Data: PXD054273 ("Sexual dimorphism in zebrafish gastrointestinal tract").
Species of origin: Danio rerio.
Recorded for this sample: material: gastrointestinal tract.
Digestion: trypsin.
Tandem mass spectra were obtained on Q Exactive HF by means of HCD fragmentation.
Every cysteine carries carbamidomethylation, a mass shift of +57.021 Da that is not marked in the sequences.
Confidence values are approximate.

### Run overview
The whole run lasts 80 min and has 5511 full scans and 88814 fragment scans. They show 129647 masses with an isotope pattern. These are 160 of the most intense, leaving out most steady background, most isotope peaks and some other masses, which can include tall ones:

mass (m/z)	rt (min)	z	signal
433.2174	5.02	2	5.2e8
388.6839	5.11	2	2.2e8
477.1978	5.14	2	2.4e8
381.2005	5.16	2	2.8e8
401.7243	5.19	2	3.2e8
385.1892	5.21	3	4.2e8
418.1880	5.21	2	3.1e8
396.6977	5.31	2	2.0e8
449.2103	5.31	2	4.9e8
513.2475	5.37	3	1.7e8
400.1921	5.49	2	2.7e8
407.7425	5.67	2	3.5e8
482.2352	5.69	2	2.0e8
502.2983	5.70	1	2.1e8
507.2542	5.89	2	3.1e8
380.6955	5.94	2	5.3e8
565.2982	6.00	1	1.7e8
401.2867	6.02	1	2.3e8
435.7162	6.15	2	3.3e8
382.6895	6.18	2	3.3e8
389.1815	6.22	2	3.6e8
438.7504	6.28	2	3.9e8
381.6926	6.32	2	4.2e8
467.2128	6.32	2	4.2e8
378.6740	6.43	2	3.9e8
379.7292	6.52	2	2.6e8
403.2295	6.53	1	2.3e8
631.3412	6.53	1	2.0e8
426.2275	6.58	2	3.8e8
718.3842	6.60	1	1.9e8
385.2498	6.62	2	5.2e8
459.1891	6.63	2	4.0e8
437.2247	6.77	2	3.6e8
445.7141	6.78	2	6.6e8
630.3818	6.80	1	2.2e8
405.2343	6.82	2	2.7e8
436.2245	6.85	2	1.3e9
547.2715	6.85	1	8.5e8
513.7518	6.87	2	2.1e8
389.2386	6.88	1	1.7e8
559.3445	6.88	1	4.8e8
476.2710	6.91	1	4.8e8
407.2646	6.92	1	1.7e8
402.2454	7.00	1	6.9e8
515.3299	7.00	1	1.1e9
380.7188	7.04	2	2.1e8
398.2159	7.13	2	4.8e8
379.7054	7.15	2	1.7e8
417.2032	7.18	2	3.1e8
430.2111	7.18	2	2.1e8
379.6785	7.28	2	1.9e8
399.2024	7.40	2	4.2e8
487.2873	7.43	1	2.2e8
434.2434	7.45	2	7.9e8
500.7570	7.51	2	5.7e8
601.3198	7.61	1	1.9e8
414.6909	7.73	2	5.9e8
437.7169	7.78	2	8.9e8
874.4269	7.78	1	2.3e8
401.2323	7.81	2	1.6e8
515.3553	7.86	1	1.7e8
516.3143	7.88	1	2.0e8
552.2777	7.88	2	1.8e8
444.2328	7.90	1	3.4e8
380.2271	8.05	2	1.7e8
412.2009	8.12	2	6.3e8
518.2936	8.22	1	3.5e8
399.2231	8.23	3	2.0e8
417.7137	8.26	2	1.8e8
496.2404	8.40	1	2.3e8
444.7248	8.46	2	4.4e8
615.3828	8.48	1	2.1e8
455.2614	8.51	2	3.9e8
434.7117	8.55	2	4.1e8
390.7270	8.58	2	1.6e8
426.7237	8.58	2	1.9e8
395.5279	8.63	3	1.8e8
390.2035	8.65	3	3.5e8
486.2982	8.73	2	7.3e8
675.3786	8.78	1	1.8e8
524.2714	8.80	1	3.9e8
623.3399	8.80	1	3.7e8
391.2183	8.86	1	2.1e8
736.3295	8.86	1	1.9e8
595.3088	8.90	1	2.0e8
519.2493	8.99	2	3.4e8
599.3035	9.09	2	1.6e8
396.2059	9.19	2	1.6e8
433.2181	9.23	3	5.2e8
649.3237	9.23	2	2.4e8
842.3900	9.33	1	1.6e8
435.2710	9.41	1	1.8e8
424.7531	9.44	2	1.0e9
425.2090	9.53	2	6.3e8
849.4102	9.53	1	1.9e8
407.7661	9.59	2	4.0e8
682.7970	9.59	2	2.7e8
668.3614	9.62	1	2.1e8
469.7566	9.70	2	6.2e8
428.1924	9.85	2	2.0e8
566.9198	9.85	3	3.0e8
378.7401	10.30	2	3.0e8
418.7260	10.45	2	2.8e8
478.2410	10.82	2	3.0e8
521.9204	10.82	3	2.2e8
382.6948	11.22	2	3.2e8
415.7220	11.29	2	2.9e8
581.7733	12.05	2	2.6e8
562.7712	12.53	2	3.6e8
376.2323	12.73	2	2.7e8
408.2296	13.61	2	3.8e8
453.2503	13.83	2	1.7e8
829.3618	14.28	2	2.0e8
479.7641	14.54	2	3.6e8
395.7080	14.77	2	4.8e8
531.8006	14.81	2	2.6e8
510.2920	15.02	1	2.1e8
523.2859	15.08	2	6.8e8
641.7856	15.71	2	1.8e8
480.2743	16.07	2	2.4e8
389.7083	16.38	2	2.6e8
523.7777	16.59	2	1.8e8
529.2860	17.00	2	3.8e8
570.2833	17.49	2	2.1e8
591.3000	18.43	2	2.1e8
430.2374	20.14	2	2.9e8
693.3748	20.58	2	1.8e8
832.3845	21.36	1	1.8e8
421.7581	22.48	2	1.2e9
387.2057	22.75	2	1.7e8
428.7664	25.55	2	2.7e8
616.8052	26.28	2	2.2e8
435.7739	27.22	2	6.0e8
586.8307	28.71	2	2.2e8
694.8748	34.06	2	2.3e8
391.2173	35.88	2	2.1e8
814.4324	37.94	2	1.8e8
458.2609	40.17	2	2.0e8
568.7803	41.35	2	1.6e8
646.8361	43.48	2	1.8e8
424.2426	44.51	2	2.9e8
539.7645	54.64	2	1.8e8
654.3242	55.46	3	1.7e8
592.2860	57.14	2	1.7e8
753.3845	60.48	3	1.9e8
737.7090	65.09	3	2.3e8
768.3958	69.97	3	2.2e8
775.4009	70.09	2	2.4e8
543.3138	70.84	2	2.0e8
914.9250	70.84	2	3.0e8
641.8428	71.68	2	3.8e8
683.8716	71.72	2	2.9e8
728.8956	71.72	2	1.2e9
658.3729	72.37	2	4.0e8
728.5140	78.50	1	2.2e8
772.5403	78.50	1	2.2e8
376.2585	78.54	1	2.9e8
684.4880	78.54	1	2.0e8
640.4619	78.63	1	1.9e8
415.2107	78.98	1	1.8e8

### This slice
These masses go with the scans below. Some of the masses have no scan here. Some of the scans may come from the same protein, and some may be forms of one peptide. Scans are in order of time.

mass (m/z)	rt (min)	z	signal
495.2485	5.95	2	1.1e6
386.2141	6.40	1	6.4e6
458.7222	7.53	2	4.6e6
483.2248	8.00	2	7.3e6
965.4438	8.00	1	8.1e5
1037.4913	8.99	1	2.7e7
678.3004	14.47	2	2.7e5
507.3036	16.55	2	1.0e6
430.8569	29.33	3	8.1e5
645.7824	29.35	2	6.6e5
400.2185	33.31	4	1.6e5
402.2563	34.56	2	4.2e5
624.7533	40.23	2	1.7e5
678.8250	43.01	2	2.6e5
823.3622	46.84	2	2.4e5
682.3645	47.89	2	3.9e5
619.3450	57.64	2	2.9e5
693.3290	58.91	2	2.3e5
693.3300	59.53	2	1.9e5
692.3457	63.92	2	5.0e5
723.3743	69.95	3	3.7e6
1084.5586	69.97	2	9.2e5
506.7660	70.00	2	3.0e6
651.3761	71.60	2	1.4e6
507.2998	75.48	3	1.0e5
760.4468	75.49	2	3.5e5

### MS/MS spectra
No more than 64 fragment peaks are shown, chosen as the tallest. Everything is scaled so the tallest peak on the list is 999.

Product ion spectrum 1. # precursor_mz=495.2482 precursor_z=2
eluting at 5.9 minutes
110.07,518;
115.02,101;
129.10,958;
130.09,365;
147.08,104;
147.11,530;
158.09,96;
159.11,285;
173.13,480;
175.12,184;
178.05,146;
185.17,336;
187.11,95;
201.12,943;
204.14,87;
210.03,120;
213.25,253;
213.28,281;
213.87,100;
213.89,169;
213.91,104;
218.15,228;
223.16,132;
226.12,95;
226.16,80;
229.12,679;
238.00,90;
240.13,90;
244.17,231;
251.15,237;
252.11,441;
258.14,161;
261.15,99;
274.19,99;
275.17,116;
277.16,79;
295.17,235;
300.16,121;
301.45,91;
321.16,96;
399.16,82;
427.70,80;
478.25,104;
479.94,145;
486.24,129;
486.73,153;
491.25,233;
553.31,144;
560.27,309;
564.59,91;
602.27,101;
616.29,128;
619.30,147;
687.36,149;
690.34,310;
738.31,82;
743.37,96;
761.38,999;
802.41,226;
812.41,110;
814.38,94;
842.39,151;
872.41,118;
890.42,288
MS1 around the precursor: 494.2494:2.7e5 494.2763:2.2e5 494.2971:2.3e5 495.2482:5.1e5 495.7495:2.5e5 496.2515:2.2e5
Fragment annotation: 147.11 = y1; 275.17 = y2; 491.25 = y4; 619.30 = y5; 690.34 = y6; 761.38 = y7; 890.42 = y8; 229.12 = b2; 300.16 = b3; 129.10 = y1-H2O; 130.09 = y1-NH3; 258.14 = y2-NH3; 602.27 = y5-NH3; 743.37 = y7-H2O; 872.41 = y8-H2O; 201.12 = a2; 486.24 = precursor-H2O++; 486.73 = precursor-NH3++
Leading candidate: VEAAQSEQK
Confidence: firm
Source protein: Nuclear cap-binding protein subunit 1 isoform X1 (ncbp1, A0AC58H8Y9)

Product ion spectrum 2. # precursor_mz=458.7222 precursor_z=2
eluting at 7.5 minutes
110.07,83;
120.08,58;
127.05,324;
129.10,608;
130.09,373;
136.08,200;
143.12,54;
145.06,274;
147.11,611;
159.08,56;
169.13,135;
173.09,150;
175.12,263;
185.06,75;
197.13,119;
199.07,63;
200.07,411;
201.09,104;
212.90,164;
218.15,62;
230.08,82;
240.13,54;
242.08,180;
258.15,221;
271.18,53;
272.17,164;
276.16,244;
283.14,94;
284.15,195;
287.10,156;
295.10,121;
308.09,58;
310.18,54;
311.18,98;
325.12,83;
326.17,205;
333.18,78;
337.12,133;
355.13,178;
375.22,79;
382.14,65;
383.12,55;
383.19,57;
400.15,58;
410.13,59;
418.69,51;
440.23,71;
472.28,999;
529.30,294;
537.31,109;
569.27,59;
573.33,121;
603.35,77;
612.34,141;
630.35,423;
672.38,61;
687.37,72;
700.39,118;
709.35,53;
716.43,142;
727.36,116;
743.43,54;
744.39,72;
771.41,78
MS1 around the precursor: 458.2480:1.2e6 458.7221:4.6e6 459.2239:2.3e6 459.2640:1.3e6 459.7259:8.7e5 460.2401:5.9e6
Fragment annotation: 147.11 = y1; 375.22 = y3; 472.28 = y4; 573.33 = y5; 687.37 = y6; 230.08 = b2; 129.10 = y1-H2O; 130.09 = y1-NH3; 326.17 = int. PDI
Leading candidate: DNNTPDIK
Confidence: fair
Source protein: Netrin-G2 (ntng2a, A0A8M3BBM3), if the peptide is right

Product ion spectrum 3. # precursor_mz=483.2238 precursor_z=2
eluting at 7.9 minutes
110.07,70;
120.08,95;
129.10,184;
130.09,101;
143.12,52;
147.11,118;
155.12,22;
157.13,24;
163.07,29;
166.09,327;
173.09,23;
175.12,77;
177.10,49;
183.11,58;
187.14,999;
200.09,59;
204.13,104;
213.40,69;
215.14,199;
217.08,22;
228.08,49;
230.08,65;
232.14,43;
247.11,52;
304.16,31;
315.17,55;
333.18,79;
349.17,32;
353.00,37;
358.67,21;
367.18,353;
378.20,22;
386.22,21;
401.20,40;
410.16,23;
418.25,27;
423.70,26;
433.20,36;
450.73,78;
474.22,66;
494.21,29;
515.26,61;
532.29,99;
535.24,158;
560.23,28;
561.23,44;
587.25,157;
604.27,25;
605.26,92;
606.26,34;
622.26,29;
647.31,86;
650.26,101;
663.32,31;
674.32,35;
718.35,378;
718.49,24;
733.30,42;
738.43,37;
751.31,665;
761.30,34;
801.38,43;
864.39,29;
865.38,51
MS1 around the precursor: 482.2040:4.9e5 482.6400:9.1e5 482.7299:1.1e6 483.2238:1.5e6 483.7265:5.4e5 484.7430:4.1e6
Fragment annotation: 147.11 = y1; 204.13 = y2; 333.18 = y3; 535.24 = y5; 650.26 = y6; 751.31 = y7; 864.39 = y8; 215.14 = b2; 129.10 = y1-H2O; 130.09 = y1-NH3; 315.17 = y3-H2O; 733.30 = y7-H2O; 423.70 = y8-H2O++; 187.14 = a2; 474.22 = precursor-H2O++; 217.08 = int. TD
Leading candidate: TLTDSDEGK
Confidence: firm
Source protein: Nuclear cap-binding protein subunit 1 isoform X1 (ncbp1, A0AC58H8Y9)

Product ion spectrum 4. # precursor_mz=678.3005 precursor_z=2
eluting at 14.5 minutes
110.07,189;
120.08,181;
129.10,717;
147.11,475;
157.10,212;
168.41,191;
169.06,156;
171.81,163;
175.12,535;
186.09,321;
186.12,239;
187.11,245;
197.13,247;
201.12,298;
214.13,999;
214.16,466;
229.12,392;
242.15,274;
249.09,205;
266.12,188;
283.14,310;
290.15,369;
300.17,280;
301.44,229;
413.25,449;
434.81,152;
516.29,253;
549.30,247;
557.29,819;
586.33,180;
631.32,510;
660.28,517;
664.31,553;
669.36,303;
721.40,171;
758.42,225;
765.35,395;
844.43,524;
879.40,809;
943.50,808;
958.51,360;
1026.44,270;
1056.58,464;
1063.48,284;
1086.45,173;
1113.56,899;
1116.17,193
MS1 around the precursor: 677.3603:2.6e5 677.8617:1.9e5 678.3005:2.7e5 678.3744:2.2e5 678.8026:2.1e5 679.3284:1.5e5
Fragment annotation: 175.12 = y1; 290.15 = y2; 664.31 = y5; 765.35 = y6; 879.40 = y7; 1026.44 = y8; 229.12 = b2; 201.12 = a2
Leading candidate: IDTM[Oxidation]NTTCIDR
Confidence: firm
Source protein: Nuclear cap-binding protein subunit 1 isoform X1 (ncbp1, A0AC58H8Y9)

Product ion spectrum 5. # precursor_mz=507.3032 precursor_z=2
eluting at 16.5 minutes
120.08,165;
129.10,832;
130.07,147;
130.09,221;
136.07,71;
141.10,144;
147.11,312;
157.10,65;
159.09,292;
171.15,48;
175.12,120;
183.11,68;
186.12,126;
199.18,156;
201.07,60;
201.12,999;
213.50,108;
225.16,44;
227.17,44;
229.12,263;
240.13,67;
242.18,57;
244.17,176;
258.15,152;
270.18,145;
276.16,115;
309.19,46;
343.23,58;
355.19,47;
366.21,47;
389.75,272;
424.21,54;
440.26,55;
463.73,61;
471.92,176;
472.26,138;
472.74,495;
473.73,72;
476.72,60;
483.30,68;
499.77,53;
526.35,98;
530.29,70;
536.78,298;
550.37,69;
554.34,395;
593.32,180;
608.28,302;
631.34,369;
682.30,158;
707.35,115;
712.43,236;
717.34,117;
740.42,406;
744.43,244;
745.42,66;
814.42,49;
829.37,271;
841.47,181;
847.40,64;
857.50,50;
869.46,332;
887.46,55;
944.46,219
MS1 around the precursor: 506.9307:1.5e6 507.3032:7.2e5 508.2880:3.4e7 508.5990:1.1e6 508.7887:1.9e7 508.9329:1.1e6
Fragment annotation: 147.11 = y1; 244.17 = y2; 530.29 = y5; 631.34 = y6; 744.43 = y7; 857.50 = y8; 157.10 = b2; 270.18 = b3; 130.09 = y1-NH3; 355.19 = y3-NH3; 129.10 = a2; 242.18 = a3
Leading candidate: GVIITSAQPK
Confidence: firm
Source protein: Enoyl-CoA delta isomerase 1, mitochondrial (eci1, A0A8M1P1C1)

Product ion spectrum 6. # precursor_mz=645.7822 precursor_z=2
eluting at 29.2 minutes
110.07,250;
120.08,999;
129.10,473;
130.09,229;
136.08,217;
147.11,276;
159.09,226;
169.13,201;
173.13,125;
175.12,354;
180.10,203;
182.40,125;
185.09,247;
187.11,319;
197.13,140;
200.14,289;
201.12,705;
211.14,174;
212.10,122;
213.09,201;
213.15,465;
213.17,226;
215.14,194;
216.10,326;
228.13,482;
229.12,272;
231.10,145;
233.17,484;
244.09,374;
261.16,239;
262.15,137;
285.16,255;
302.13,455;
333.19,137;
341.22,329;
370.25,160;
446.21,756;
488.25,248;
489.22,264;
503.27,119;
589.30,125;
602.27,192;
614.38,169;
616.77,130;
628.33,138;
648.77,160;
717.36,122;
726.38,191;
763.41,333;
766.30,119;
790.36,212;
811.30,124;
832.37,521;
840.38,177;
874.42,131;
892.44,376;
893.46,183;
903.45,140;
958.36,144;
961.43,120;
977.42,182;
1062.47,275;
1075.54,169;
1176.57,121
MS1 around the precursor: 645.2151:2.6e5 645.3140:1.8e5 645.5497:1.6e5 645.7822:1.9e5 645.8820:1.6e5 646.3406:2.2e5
Fragment annotation: 147.11 = y1; 333.19 = y2; 840.38 = y6; 977.42 = y7; 489.22 = y7++; 602.27 = y9++; 185.09 = b2; 811.30 = b7; 958.36 = b8; 129.10 = y1-H2O; 130.09 = y1-NH3; 110.07 = H immonium; 120.08 = F immonium; 159.09 = W immonium
Leading candidate: SPEHCAEFWK
Confidence: firm
Source protein: Enoyl-CoA delta isomerase 1, mitochondrial (eci1, A0A8M1P1C1)

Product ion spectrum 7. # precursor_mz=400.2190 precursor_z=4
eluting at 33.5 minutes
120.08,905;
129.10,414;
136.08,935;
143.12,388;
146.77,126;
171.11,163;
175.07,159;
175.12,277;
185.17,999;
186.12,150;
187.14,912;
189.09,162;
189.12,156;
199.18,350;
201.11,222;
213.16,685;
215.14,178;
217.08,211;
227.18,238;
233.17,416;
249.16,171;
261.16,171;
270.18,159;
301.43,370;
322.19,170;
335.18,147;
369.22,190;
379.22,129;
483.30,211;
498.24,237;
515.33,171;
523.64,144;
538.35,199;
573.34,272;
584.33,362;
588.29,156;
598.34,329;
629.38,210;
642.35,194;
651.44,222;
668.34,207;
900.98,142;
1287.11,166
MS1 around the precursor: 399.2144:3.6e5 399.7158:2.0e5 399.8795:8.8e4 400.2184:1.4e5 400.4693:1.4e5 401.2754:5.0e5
Fragment annotation: 175.12 = y1; 538.35 = y4; 651.44 = y5; 483.30 = y8++; 584.33 = y10++; 215.14 = b2; 261.16 = y4-NH3++; 187.14 = a2
Leading candidate: TLTDSDEGKLHILR
Confidence: good
Source protein: Nuclear cap-binding protein subunit 1 isoform X1 (ncbp1, A0AC58H8Y9)

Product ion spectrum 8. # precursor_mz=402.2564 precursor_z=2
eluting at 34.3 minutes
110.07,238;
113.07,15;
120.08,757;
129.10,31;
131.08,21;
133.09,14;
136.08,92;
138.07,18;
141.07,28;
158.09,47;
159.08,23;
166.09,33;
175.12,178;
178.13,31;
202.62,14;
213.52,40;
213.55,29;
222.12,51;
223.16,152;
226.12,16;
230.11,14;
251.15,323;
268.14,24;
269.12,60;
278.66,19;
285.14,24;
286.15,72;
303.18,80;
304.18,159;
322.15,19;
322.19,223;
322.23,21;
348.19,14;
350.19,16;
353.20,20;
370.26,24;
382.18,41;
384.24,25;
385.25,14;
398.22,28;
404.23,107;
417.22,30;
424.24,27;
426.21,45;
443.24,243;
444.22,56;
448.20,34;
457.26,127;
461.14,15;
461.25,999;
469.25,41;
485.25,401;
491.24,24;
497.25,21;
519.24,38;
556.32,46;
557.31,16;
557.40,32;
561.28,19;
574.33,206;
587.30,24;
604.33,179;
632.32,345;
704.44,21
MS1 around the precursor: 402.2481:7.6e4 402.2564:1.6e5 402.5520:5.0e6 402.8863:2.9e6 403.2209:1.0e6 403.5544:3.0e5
Fragment annotation: 557.40 = y5; 704.44 = y6; 129.10 = y1-H2O; 370.26 = precursor-CH4SO++
Leading candidate: VM[Oxidation]LLLAK
Confidence: good
Source protein: Serine hydrolase-like protein (serhl, A2BGU9)
Another precursor seems to contribute: HLAYFIGTQR/3 at m/z 402.55, with 175.12 = y1; 251.15 = b2; 303.18 = y2; 322.19 = b3; 404.23 = y3; 461.25 = y4; 485.25 = b4; 574.33 = y5; 632.32 = b5

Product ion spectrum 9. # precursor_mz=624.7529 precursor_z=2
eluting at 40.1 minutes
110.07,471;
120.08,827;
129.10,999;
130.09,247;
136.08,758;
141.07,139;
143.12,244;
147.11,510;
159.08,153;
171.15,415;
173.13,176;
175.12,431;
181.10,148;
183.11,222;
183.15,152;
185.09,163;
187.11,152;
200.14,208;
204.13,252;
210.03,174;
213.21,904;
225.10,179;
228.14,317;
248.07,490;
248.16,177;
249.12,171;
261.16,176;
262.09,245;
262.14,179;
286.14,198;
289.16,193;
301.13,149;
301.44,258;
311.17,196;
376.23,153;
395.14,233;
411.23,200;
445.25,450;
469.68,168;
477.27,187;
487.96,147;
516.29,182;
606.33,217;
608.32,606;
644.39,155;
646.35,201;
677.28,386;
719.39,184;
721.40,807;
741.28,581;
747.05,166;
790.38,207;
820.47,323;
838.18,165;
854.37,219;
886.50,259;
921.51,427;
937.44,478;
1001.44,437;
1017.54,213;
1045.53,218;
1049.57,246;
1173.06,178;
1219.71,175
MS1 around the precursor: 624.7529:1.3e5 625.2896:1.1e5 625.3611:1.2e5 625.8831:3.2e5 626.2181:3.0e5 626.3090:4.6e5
Fragment annotation: 175.12 = y1; 741.28 = y5; 854.37 = y6; 1001.44 = y7; 248.07 = b2; 395.14 = b3; 677.28 = y5-CH4SO; 937.44 = y7-CH4SO; 120.08 = F immonium
Leading candidate: SCFLCM[Oxidation]VCR
Confidence: firm
Source protein: Cysteine and glycine-rich protein 1a isoform X1 (csrp1a, A0AC58IJ49)
Another precursor seems to contribute: VVQTVLYGVGGR/2 at m/z 624.36, with 289.16 = y3; 445.25 = y5; 608.32 = y6; 721.40 = y7; 820.47 = y8; 921.51 = y9; 1049.57 = y10

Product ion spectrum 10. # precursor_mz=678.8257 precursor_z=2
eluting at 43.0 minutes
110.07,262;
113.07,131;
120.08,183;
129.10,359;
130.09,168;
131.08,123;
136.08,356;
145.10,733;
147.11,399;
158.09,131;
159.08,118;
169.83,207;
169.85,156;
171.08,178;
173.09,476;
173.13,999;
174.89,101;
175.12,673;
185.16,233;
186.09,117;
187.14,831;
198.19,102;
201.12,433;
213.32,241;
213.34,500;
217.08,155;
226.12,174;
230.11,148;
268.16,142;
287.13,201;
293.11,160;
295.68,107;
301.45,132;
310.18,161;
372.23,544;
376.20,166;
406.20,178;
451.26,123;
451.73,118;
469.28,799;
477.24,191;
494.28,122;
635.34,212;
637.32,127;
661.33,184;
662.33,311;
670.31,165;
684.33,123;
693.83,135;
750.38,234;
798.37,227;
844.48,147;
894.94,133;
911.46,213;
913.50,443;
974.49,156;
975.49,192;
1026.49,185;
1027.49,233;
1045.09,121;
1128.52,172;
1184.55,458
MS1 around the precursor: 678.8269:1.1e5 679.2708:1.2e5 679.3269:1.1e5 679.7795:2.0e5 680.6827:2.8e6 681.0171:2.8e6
Fragment annotation: 147.11 = y1; 310.18 = y2; 684.33 = y5; 798.37 = y6; 911.46 = y7; 1026.49 = y8; 1184.55 = y10; 173.09 = b2; 230.11 = b3; 129.10 = y1-H2O; 130.09 = y1-NH3; 145.10 = a2; 670.31 = precursor-NH3++; 136.08 = Y immonium; 1027.49 = y8 isotope
Leading candidate: TAGTDINTSWYK
Confidence: firm
Source protein: Nuclear cap-binding protein subunit 1 isoform X1 (ncbp1, A0AC58H8Y9)

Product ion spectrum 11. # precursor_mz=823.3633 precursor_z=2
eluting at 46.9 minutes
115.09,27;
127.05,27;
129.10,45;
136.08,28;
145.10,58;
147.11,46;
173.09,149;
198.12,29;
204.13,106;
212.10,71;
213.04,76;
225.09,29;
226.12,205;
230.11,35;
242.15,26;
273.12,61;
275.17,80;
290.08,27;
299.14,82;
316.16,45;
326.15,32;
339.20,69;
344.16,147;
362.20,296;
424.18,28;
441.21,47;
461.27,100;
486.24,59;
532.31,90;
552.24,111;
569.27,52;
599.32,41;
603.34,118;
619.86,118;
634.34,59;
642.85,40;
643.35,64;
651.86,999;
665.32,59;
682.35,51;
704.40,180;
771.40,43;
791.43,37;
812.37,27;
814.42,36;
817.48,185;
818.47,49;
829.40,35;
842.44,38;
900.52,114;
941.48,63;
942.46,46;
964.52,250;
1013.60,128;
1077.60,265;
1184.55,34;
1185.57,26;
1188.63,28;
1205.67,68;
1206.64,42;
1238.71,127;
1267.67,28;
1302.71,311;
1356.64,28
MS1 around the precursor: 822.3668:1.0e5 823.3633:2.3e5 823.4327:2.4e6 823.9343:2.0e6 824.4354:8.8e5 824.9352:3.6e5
Fragment annotation: 147.11 = y1; 1184.55 = y10; 1356.64 = y12; 290.08 = b2; 129.10 = y1-H2O; 136.08 = Y immonium
Leading candidate: CETAGTDINTSWYK
Confidence: tentative
Source protein: Nuclear cap-binding protein subunit 1 isoform X1 (ncbp1, A0AC58H8Y9), if the peptide is right
Another precursor seems to contribute: ATGNPQLM[Oxidation]LTAAVSAGK/2 at m/z 823.43, with 173.09 = b2; 204.13 = y2; 230.11 = b3; 275.17 = y3; 344.16 = b4; 362.20 = y4; 441.21 = b5; 461.27 = y5; 532.31 = y6; 569.27 = b6; 603.34 = y7; 682.35 = b7; 704.40 = y8; 817.48 = y9; 964.52 = y10; 1077.60 = y11; 1302.71 = y13

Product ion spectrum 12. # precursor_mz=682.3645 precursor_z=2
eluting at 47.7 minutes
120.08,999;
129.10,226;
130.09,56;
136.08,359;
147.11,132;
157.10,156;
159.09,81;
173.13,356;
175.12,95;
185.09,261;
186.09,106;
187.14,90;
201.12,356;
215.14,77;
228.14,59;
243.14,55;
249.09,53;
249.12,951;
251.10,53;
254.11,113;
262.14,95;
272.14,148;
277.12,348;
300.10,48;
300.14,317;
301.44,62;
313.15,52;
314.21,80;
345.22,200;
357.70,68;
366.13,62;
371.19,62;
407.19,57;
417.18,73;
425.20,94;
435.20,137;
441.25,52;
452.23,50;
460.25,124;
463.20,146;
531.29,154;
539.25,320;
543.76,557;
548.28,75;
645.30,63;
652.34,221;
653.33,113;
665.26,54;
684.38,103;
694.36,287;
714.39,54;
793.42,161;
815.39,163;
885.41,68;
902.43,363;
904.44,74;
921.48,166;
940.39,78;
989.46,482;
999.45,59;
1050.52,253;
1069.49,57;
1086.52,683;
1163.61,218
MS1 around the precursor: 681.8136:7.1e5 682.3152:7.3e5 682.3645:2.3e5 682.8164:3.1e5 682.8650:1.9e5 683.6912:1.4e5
Fragment annotation: 175.12 = y1; 345.22 = y3; 460.25 = y4; 531.29 = y5; 694.36 = y6; 793.42 = y7; 921.48 = y8; 1050.52 = y9; 1163.61 = y10; 201.12 = b2; 314.21 = b3; 904.44 = y8-NH3; 173.13 = a2; 371.19 = int. IEQ; 136.08 = Y immonium
Leading candidate: TVIEQVYAN[Deamidated]GIR
Confidence: firm
Source protein: E3 ubiquitin-protein ligase MARCHF6 (marchf6, A0A8M2BAR2)

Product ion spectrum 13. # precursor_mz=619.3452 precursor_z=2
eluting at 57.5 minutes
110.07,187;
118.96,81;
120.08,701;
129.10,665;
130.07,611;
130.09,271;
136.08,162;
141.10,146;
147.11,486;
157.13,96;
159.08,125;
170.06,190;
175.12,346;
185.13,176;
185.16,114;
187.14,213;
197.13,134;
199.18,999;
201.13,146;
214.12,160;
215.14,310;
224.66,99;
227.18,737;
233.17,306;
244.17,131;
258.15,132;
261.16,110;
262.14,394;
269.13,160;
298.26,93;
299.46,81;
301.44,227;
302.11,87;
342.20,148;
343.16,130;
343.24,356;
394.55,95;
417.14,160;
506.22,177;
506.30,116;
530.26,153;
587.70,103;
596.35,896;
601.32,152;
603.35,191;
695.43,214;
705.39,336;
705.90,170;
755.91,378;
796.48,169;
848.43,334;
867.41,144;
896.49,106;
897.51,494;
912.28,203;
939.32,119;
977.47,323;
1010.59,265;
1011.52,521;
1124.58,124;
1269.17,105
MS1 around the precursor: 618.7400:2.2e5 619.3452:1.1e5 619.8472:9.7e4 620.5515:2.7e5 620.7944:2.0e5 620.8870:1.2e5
Fragment annotation: 147.11 = y1; 343.24 = y3; 506.30 = y4; 896.49 = y7; 1011.52 = y8; 227.18 = b2; 342.20 = b3; 129.10 = y1-H2O; 130.09 = y1-NH3; 199.18 = a2; 343.16 = int. DIN; 506.22 = int. DINY; 136.08 = Y immonium
Leading candidate: IIDINYYPVK
Confidence: firm
Source protein: Ribonucleoside-diphosphate reductase large subunit (rrm1, P79732)

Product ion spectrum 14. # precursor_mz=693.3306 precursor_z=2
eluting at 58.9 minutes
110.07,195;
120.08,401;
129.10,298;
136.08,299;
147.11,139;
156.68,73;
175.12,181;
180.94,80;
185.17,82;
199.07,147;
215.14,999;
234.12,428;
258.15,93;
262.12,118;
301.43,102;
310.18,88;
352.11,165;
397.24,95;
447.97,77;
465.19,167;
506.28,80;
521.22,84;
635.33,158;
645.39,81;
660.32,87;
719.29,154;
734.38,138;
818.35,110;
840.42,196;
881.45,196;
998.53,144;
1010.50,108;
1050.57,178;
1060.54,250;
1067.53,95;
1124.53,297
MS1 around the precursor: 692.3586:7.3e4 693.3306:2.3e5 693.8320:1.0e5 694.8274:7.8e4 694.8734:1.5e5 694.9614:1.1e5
Fragment annotation: 175.12 = y1; 506.28 = y4; 635.33 = y5; 734.38 = y6; 881.45 = y7; 1010.50 = y8; 1067.53 = y9; 1124.53 = y10; 262.12 = b2; 1060.54 = y10-CH4SO; 234.12 = a2; 120.08 = F immonium
Leading candidate: NFGGEFVEAM[Oxidation]IR
Confidence: firm
Source protein: Nuclear cap-binding protein subunit 1 isoform X1 (ncbp1, A0AC58H8Y9)

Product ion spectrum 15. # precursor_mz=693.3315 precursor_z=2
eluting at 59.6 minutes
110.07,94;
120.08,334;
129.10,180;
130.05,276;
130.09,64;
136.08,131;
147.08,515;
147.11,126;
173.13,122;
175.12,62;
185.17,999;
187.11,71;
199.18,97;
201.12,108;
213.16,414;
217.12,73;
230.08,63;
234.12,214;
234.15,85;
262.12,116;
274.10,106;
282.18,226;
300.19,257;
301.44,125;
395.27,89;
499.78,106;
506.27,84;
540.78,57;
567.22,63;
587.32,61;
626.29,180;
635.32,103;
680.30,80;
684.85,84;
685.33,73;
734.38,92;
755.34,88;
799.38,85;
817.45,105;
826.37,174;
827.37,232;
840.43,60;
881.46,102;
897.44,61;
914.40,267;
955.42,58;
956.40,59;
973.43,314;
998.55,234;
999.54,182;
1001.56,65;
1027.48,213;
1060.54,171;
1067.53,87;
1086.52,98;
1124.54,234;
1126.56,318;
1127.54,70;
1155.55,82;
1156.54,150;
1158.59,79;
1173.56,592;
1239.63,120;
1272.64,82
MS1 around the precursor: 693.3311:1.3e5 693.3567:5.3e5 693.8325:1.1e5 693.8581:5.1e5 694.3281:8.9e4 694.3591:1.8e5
Same precursor as scan 14. Recurring here: scan 14's b2, y1, y4, y5, y6, y7, y9 and y10.
Fragment annotation: 175.12 = y1; 506.27 = y4; 635.32 = y5; 734.38 = y6; 881.46 = y7; 1067.53 = y9; 1124.54 = y10; 262.12 = b2; 1060.54 = y10-CH4SO; 234.12 = a2; 120.08 = F immonium
Leading candidate: NFGGEFVEAM[Oxidation]IR
Confidence: good
Source protein: Nuclear cap-binding protein subunit 1 isoform X1 (ncbp1, A0AC58H8Y9)

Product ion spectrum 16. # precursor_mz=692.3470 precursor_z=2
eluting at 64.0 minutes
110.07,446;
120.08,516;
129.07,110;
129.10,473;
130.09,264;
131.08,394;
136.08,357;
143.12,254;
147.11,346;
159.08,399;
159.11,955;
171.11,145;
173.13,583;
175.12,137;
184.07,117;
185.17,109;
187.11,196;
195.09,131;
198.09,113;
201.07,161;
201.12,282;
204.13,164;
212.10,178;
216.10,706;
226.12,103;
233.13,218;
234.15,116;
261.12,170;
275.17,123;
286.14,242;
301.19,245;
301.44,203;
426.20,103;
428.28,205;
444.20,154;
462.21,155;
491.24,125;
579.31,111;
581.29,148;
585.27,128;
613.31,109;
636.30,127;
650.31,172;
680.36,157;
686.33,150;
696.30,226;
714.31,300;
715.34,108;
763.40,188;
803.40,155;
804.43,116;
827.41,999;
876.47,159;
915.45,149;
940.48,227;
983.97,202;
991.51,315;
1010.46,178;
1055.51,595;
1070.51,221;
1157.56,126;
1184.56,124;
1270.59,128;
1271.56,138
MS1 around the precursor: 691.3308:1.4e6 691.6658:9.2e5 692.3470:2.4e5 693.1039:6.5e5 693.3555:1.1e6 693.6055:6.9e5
Fragment annotation: 147.11 = y1; 275.17 = y2; 585.27 = y4; 714.31 = y5; 827.41 = y6; 940.48 = y7; 1055.51 = y8; 613.31 = y10++; 159.08 = b2; 216.10 = b3; 444.20 = b5; 129.10 = y1-H2O; 130.09 = y1-NH3; 650.31 = y5-CH4SO; 696.30 = y5-H2O; 991.51 = y8-CH4SO; 198.09 = b3-H2O; 426.20 = b5-H2O; 131.08 = a2; 286.14 = int. GLD; 136.08 = Y immonium
Leading candidate: SAGLDILEM[Oxidation]YQK
Confidence: firm
Source protein: Enoyl-CoA delta isomerase 1, mitochondrial (eci1, A0A8M1P1C1)

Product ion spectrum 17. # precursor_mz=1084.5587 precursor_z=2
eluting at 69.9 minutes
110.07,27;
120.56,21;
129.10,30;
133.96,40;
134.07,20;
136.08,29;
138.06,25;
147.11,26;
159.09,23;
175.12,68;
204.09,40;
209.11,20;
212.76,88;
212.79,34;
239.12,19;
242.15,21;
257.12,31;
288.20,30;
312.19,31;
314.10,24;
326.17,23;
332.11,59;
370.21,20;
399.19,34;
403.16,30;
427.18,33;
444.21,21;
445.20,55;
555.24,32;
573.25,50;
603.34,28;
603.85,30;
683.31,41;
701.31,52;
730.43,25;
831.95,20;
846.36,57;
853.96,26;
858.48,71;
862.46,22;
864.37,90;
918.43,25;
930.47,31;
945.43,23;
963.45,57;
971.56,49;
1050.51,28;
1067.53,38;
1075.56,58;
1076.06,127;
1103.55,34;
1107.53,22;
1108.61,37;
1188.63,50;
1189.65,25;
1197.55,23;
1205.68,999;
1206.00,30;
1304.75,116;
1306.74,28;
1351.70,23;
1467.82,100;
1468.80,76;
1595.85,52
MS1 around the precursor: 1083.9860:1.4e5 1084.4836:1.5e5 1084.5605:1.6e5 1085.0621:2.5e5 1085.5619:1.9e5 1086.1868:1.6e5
Fragment annotation: 175.12 = y1; 288.20 = y2; 730.43 = y6; 858.48 = y7; 971.56 = y8; 1108.61 = y9; 1205.68 = y10; 603.34 = y10++; 1304.75 = y11; 1467.82 = y12; 1595.85 = y13; 862.46 = y14++; 332.11 = b3; 445.20 = b4; 573.25 = b5; 701.31 = b6; 864.37 = b7; 963.45 = b8; 1197.55 = b10; 1188.63 = y10-NH3; 853.96 = y14-NH3++; 314.10 = b3-H2O; 427.18 = b4-H2O; 555.24 = b5-H2O; 683.31 = b6-H2O; 846.36 = b7-H2O; 945.43 = b8-H2O; 1075.56 = precursor-H2O++; 1076.06 = precursor-NH3++; 242.15 = int. LQ; 257.12 = int. QQ; 370.21 = int. LQQ; 444.21 = int. SDLQ; 110.07 = H immonium; 136.08 = Y immonium; 603.85 = y10++ isotope
Leading candidate: ESDLQQYVPHLQNNTILR
Confidence: firm
Source protein: Eukaryotic translation initiation factor 3 subunit A (eif3a, Q6PCR7)

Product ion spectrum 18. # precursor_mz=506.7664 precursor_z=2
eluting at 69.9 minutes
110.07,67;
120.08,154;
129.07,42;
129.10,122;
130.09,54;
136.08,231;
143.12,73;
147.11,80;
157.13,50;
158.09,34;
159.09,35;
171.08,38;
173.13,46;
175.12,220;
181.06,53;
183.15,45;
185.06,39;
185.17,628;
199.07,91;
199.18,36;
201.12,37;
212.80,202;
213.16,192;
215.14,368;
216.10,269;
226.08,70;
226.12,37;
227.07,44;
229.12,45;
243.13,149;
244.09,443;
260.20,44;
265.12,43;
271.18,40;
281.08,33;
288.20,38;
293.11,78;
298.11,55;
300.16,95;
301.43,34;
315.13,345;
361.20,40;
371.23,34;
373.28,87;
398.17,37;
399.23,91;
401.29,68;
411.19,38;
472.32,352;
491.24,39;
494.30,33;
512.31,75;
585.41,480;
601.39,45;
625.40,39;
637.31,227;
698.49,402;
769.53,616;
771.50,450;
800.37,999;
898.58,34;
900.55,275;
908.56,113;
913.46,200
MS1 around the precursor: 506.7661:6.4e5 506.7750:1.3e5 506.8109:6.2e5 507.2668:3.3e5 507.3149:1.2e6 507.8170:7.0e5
Fragment annotation: 175.12 = y1; 361.20 = y2; 637.31 = y4; 800.37 = y5; 913.46 = y6; 213.16 = b2; 158.09 = y1-NH3; 491.24 = y3-NH3; 185.17 = a2; 120.08 = F immonium; 136.08 = Y immonium; 159.09 = W immonium
Leading candidate: VLYEFWR
Confidence: firm
Source protein: Nuclear cap-binding protein subunit 1 isoform X1 (ncbp1, A0AC58H8Y9)
Another precursor seems to contribute: NEALIALLR/2 at m/z 506.81, with 244.09 = b2; 288.20 = y2; 315.13 = b3; 401.29 = y3; 472.32 = y4; 585.41 = y5; 698.49 = y6; 769.53 = y7; 898.58 = y8

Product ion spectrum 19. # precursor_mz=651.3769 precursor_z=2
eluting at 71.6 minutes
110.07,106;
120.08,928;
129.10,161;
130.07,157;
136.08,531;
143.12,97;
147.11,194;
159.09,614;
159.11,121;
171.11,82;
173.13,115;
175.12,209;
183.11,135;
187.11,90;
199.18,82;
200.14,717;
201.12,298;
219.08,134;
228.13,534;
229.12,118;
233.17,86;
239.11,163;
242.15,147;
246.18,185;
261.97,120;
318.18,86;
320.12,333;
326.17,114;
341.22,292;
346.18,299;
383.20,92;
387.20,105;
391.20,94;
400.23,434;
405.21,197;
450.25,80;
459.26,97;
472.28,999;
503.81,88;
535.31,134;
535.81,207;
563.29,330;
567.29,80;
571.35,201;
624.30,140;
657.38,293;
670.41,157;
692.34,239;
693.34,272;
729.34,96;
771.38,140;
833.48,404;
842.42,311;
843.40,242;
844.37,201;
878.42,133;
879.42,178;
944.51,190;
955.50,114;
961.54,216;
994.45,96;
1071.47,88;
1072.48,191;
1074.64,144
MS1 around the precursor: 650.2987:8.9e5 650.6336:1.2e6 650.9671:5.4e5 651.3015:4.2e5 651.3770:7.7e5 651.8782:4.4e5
Fragment annotation: 147.11 = y1; 246.18 = y2; 472.28 = y4; 571.35 = y5; 670.41 = y6; 833.48 = y7; 961.54 = y8; 228.13 = b2; 341.22 = b3; 129.10 = y1-H2O; 944.51 = y8-NH3; 200.14 = a2; 326.17 = int. VPE; 391.20 = int. QYV; 405.21 = int. LQY; 459.26 = int. YVVP; 136.08 = Y immonium
Leading candidate: NLLQYVVPEVK
Confidence: firm
Source protein: Eukaryotic translation initiation factor 3 subunit A (eif3a, Q6PCR7)

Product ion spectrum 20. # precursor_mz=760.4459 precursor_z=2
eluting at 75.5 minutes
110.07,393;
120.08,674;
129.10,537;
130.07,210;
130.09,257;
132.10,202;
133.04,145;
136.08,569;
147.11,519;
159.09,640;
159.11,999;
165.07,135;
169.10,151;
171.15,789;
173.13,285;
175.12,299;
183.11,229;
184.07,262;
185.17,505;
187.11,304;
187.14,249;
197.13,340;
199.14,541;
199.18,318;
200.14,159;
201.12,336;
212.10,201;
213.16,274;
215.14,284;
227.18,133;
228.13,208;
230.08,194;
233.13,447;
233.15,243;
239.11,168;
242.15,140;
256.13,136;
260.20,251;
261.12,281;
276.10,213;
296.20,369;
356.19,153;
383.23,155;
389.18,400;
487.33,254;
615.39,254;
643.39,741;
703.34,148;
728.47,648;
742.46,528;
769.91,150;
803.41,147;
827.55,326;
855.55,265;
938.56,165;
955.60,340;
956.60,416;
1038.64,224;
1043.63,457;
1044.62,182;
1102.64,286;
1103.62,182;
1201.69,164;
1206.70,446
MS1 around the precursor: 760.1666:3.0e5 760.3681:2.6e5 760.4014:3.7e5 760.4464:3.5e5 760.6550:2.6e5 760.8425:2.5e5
Fragment annotation: 175.12 = y1; 643.39 = y6; 742.46 = y7; 855.55 = y8; 956.60 = y9; 1043.63 = y10; 1206.70 = y11; 215.14 = b2; 197.13 = b2-H2O; 296.20 = b3-H2O; 187.14 = a2; 136.08 = Y immonium
Leading candidate: LTVYSTLVGLLNAR
Confidence: firm
Source protein: Nuclear cap-binding protein subunit 1 isoform X1 (ncbp1, A0AC58H8Y9)

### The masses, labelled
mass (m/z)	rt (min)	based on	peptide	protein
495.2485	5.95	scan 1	VEAAQSEQK	ncbp1
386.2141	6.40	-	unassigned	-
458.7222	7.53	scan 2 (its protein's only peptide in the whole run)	DNNTPDIK (uncertain)	ntng2a, if the peptide is right (rests on one peptide)
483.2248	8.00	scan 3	TLTDSDEGK	ncbp1
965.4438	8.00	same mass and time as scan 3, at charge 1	TLTDSDEGK	ncbp1
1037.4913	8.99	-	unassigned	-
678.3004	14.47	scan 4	IDTM[Oxidation]NTTCIDR	ncbp1
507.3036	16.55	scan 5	GVIITSAQPK	eci1
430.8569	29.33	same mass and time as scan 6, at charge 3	SPEHCAEFWK	eci1
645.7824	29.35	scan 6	SPEHCAEFWK	eci1
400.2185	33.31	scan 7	TLTDSDEGKLHILR	ncbp1
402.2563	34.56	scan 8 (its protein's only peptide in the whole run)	VM[Oxidation]LLLAK	serhl (rests on one peptide)
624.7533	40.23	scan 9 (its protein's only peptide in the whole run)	SCFLCM[Oxidation]VCR	csrp1a (rests on one peptide)
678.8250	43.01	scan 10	TAGTDINTSWYK	ncbp1
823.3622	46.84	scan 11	CETAGTDINTSWYK (uncertain)	ncbp1, if the peptide is right
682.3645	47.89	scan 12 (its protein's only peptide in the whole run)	TVIEQVYAN[Deamidated]GIR	marchf6 (rests on one peptide)
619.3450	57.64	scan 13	IIDINYYPVK	rrm1
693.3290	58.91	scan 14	NFGGEFVEAM[Oxidation]IR	ncbp1
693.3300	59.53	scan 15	NFGGEFVEAM[Oxidation]IR	ncbp1
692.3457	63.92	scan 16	SAGLDILEM[Oxidation]YQK	eci1
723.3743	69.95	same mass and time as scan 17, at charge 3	ESDLQQYVPHLQNNTILR	eif3a
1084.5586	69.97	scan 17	ESDLQQYVPHLQNNTILR	eif3a
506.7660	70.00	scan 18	VLYEFWR	ncbp1
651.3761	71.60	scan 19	NLLQYVVPEVK	eif3a
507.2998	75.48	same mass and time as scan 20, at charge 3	LTVYSTLVGLLNAR	ncbp1
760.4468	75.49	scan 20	LTVYSTLVGLLNAR	ncbp1

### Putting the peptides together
- Scans 1, 3, 4, 7, 10, 14, 15, 18 and 20: 8 peptides of Nuclear cap-binding protein subunit 1 isoform X1 (ncbp1, A0AC58H8Y9). These scans cover residues 84-97, 100-111, 403-413, 576-596, 706-714 and 737-748 of its 797 residues. Scan 11 may belong here too.
- Scans 5, 6 and 16: 3 peptides of Enoyl-CoA delta isomerase 1, mitochondrial (eci1, A0A8M1P1C1). These scans cover residues 92-101 and 104-125 of its 301 residues.
- Scans 17 and 19: 2 peptides of Eukaryotic translation initiation factor 3 subunit A (eif3a, Q6PCR7). These scans cover residues 378-388 and 421-438 of its 1267 residues.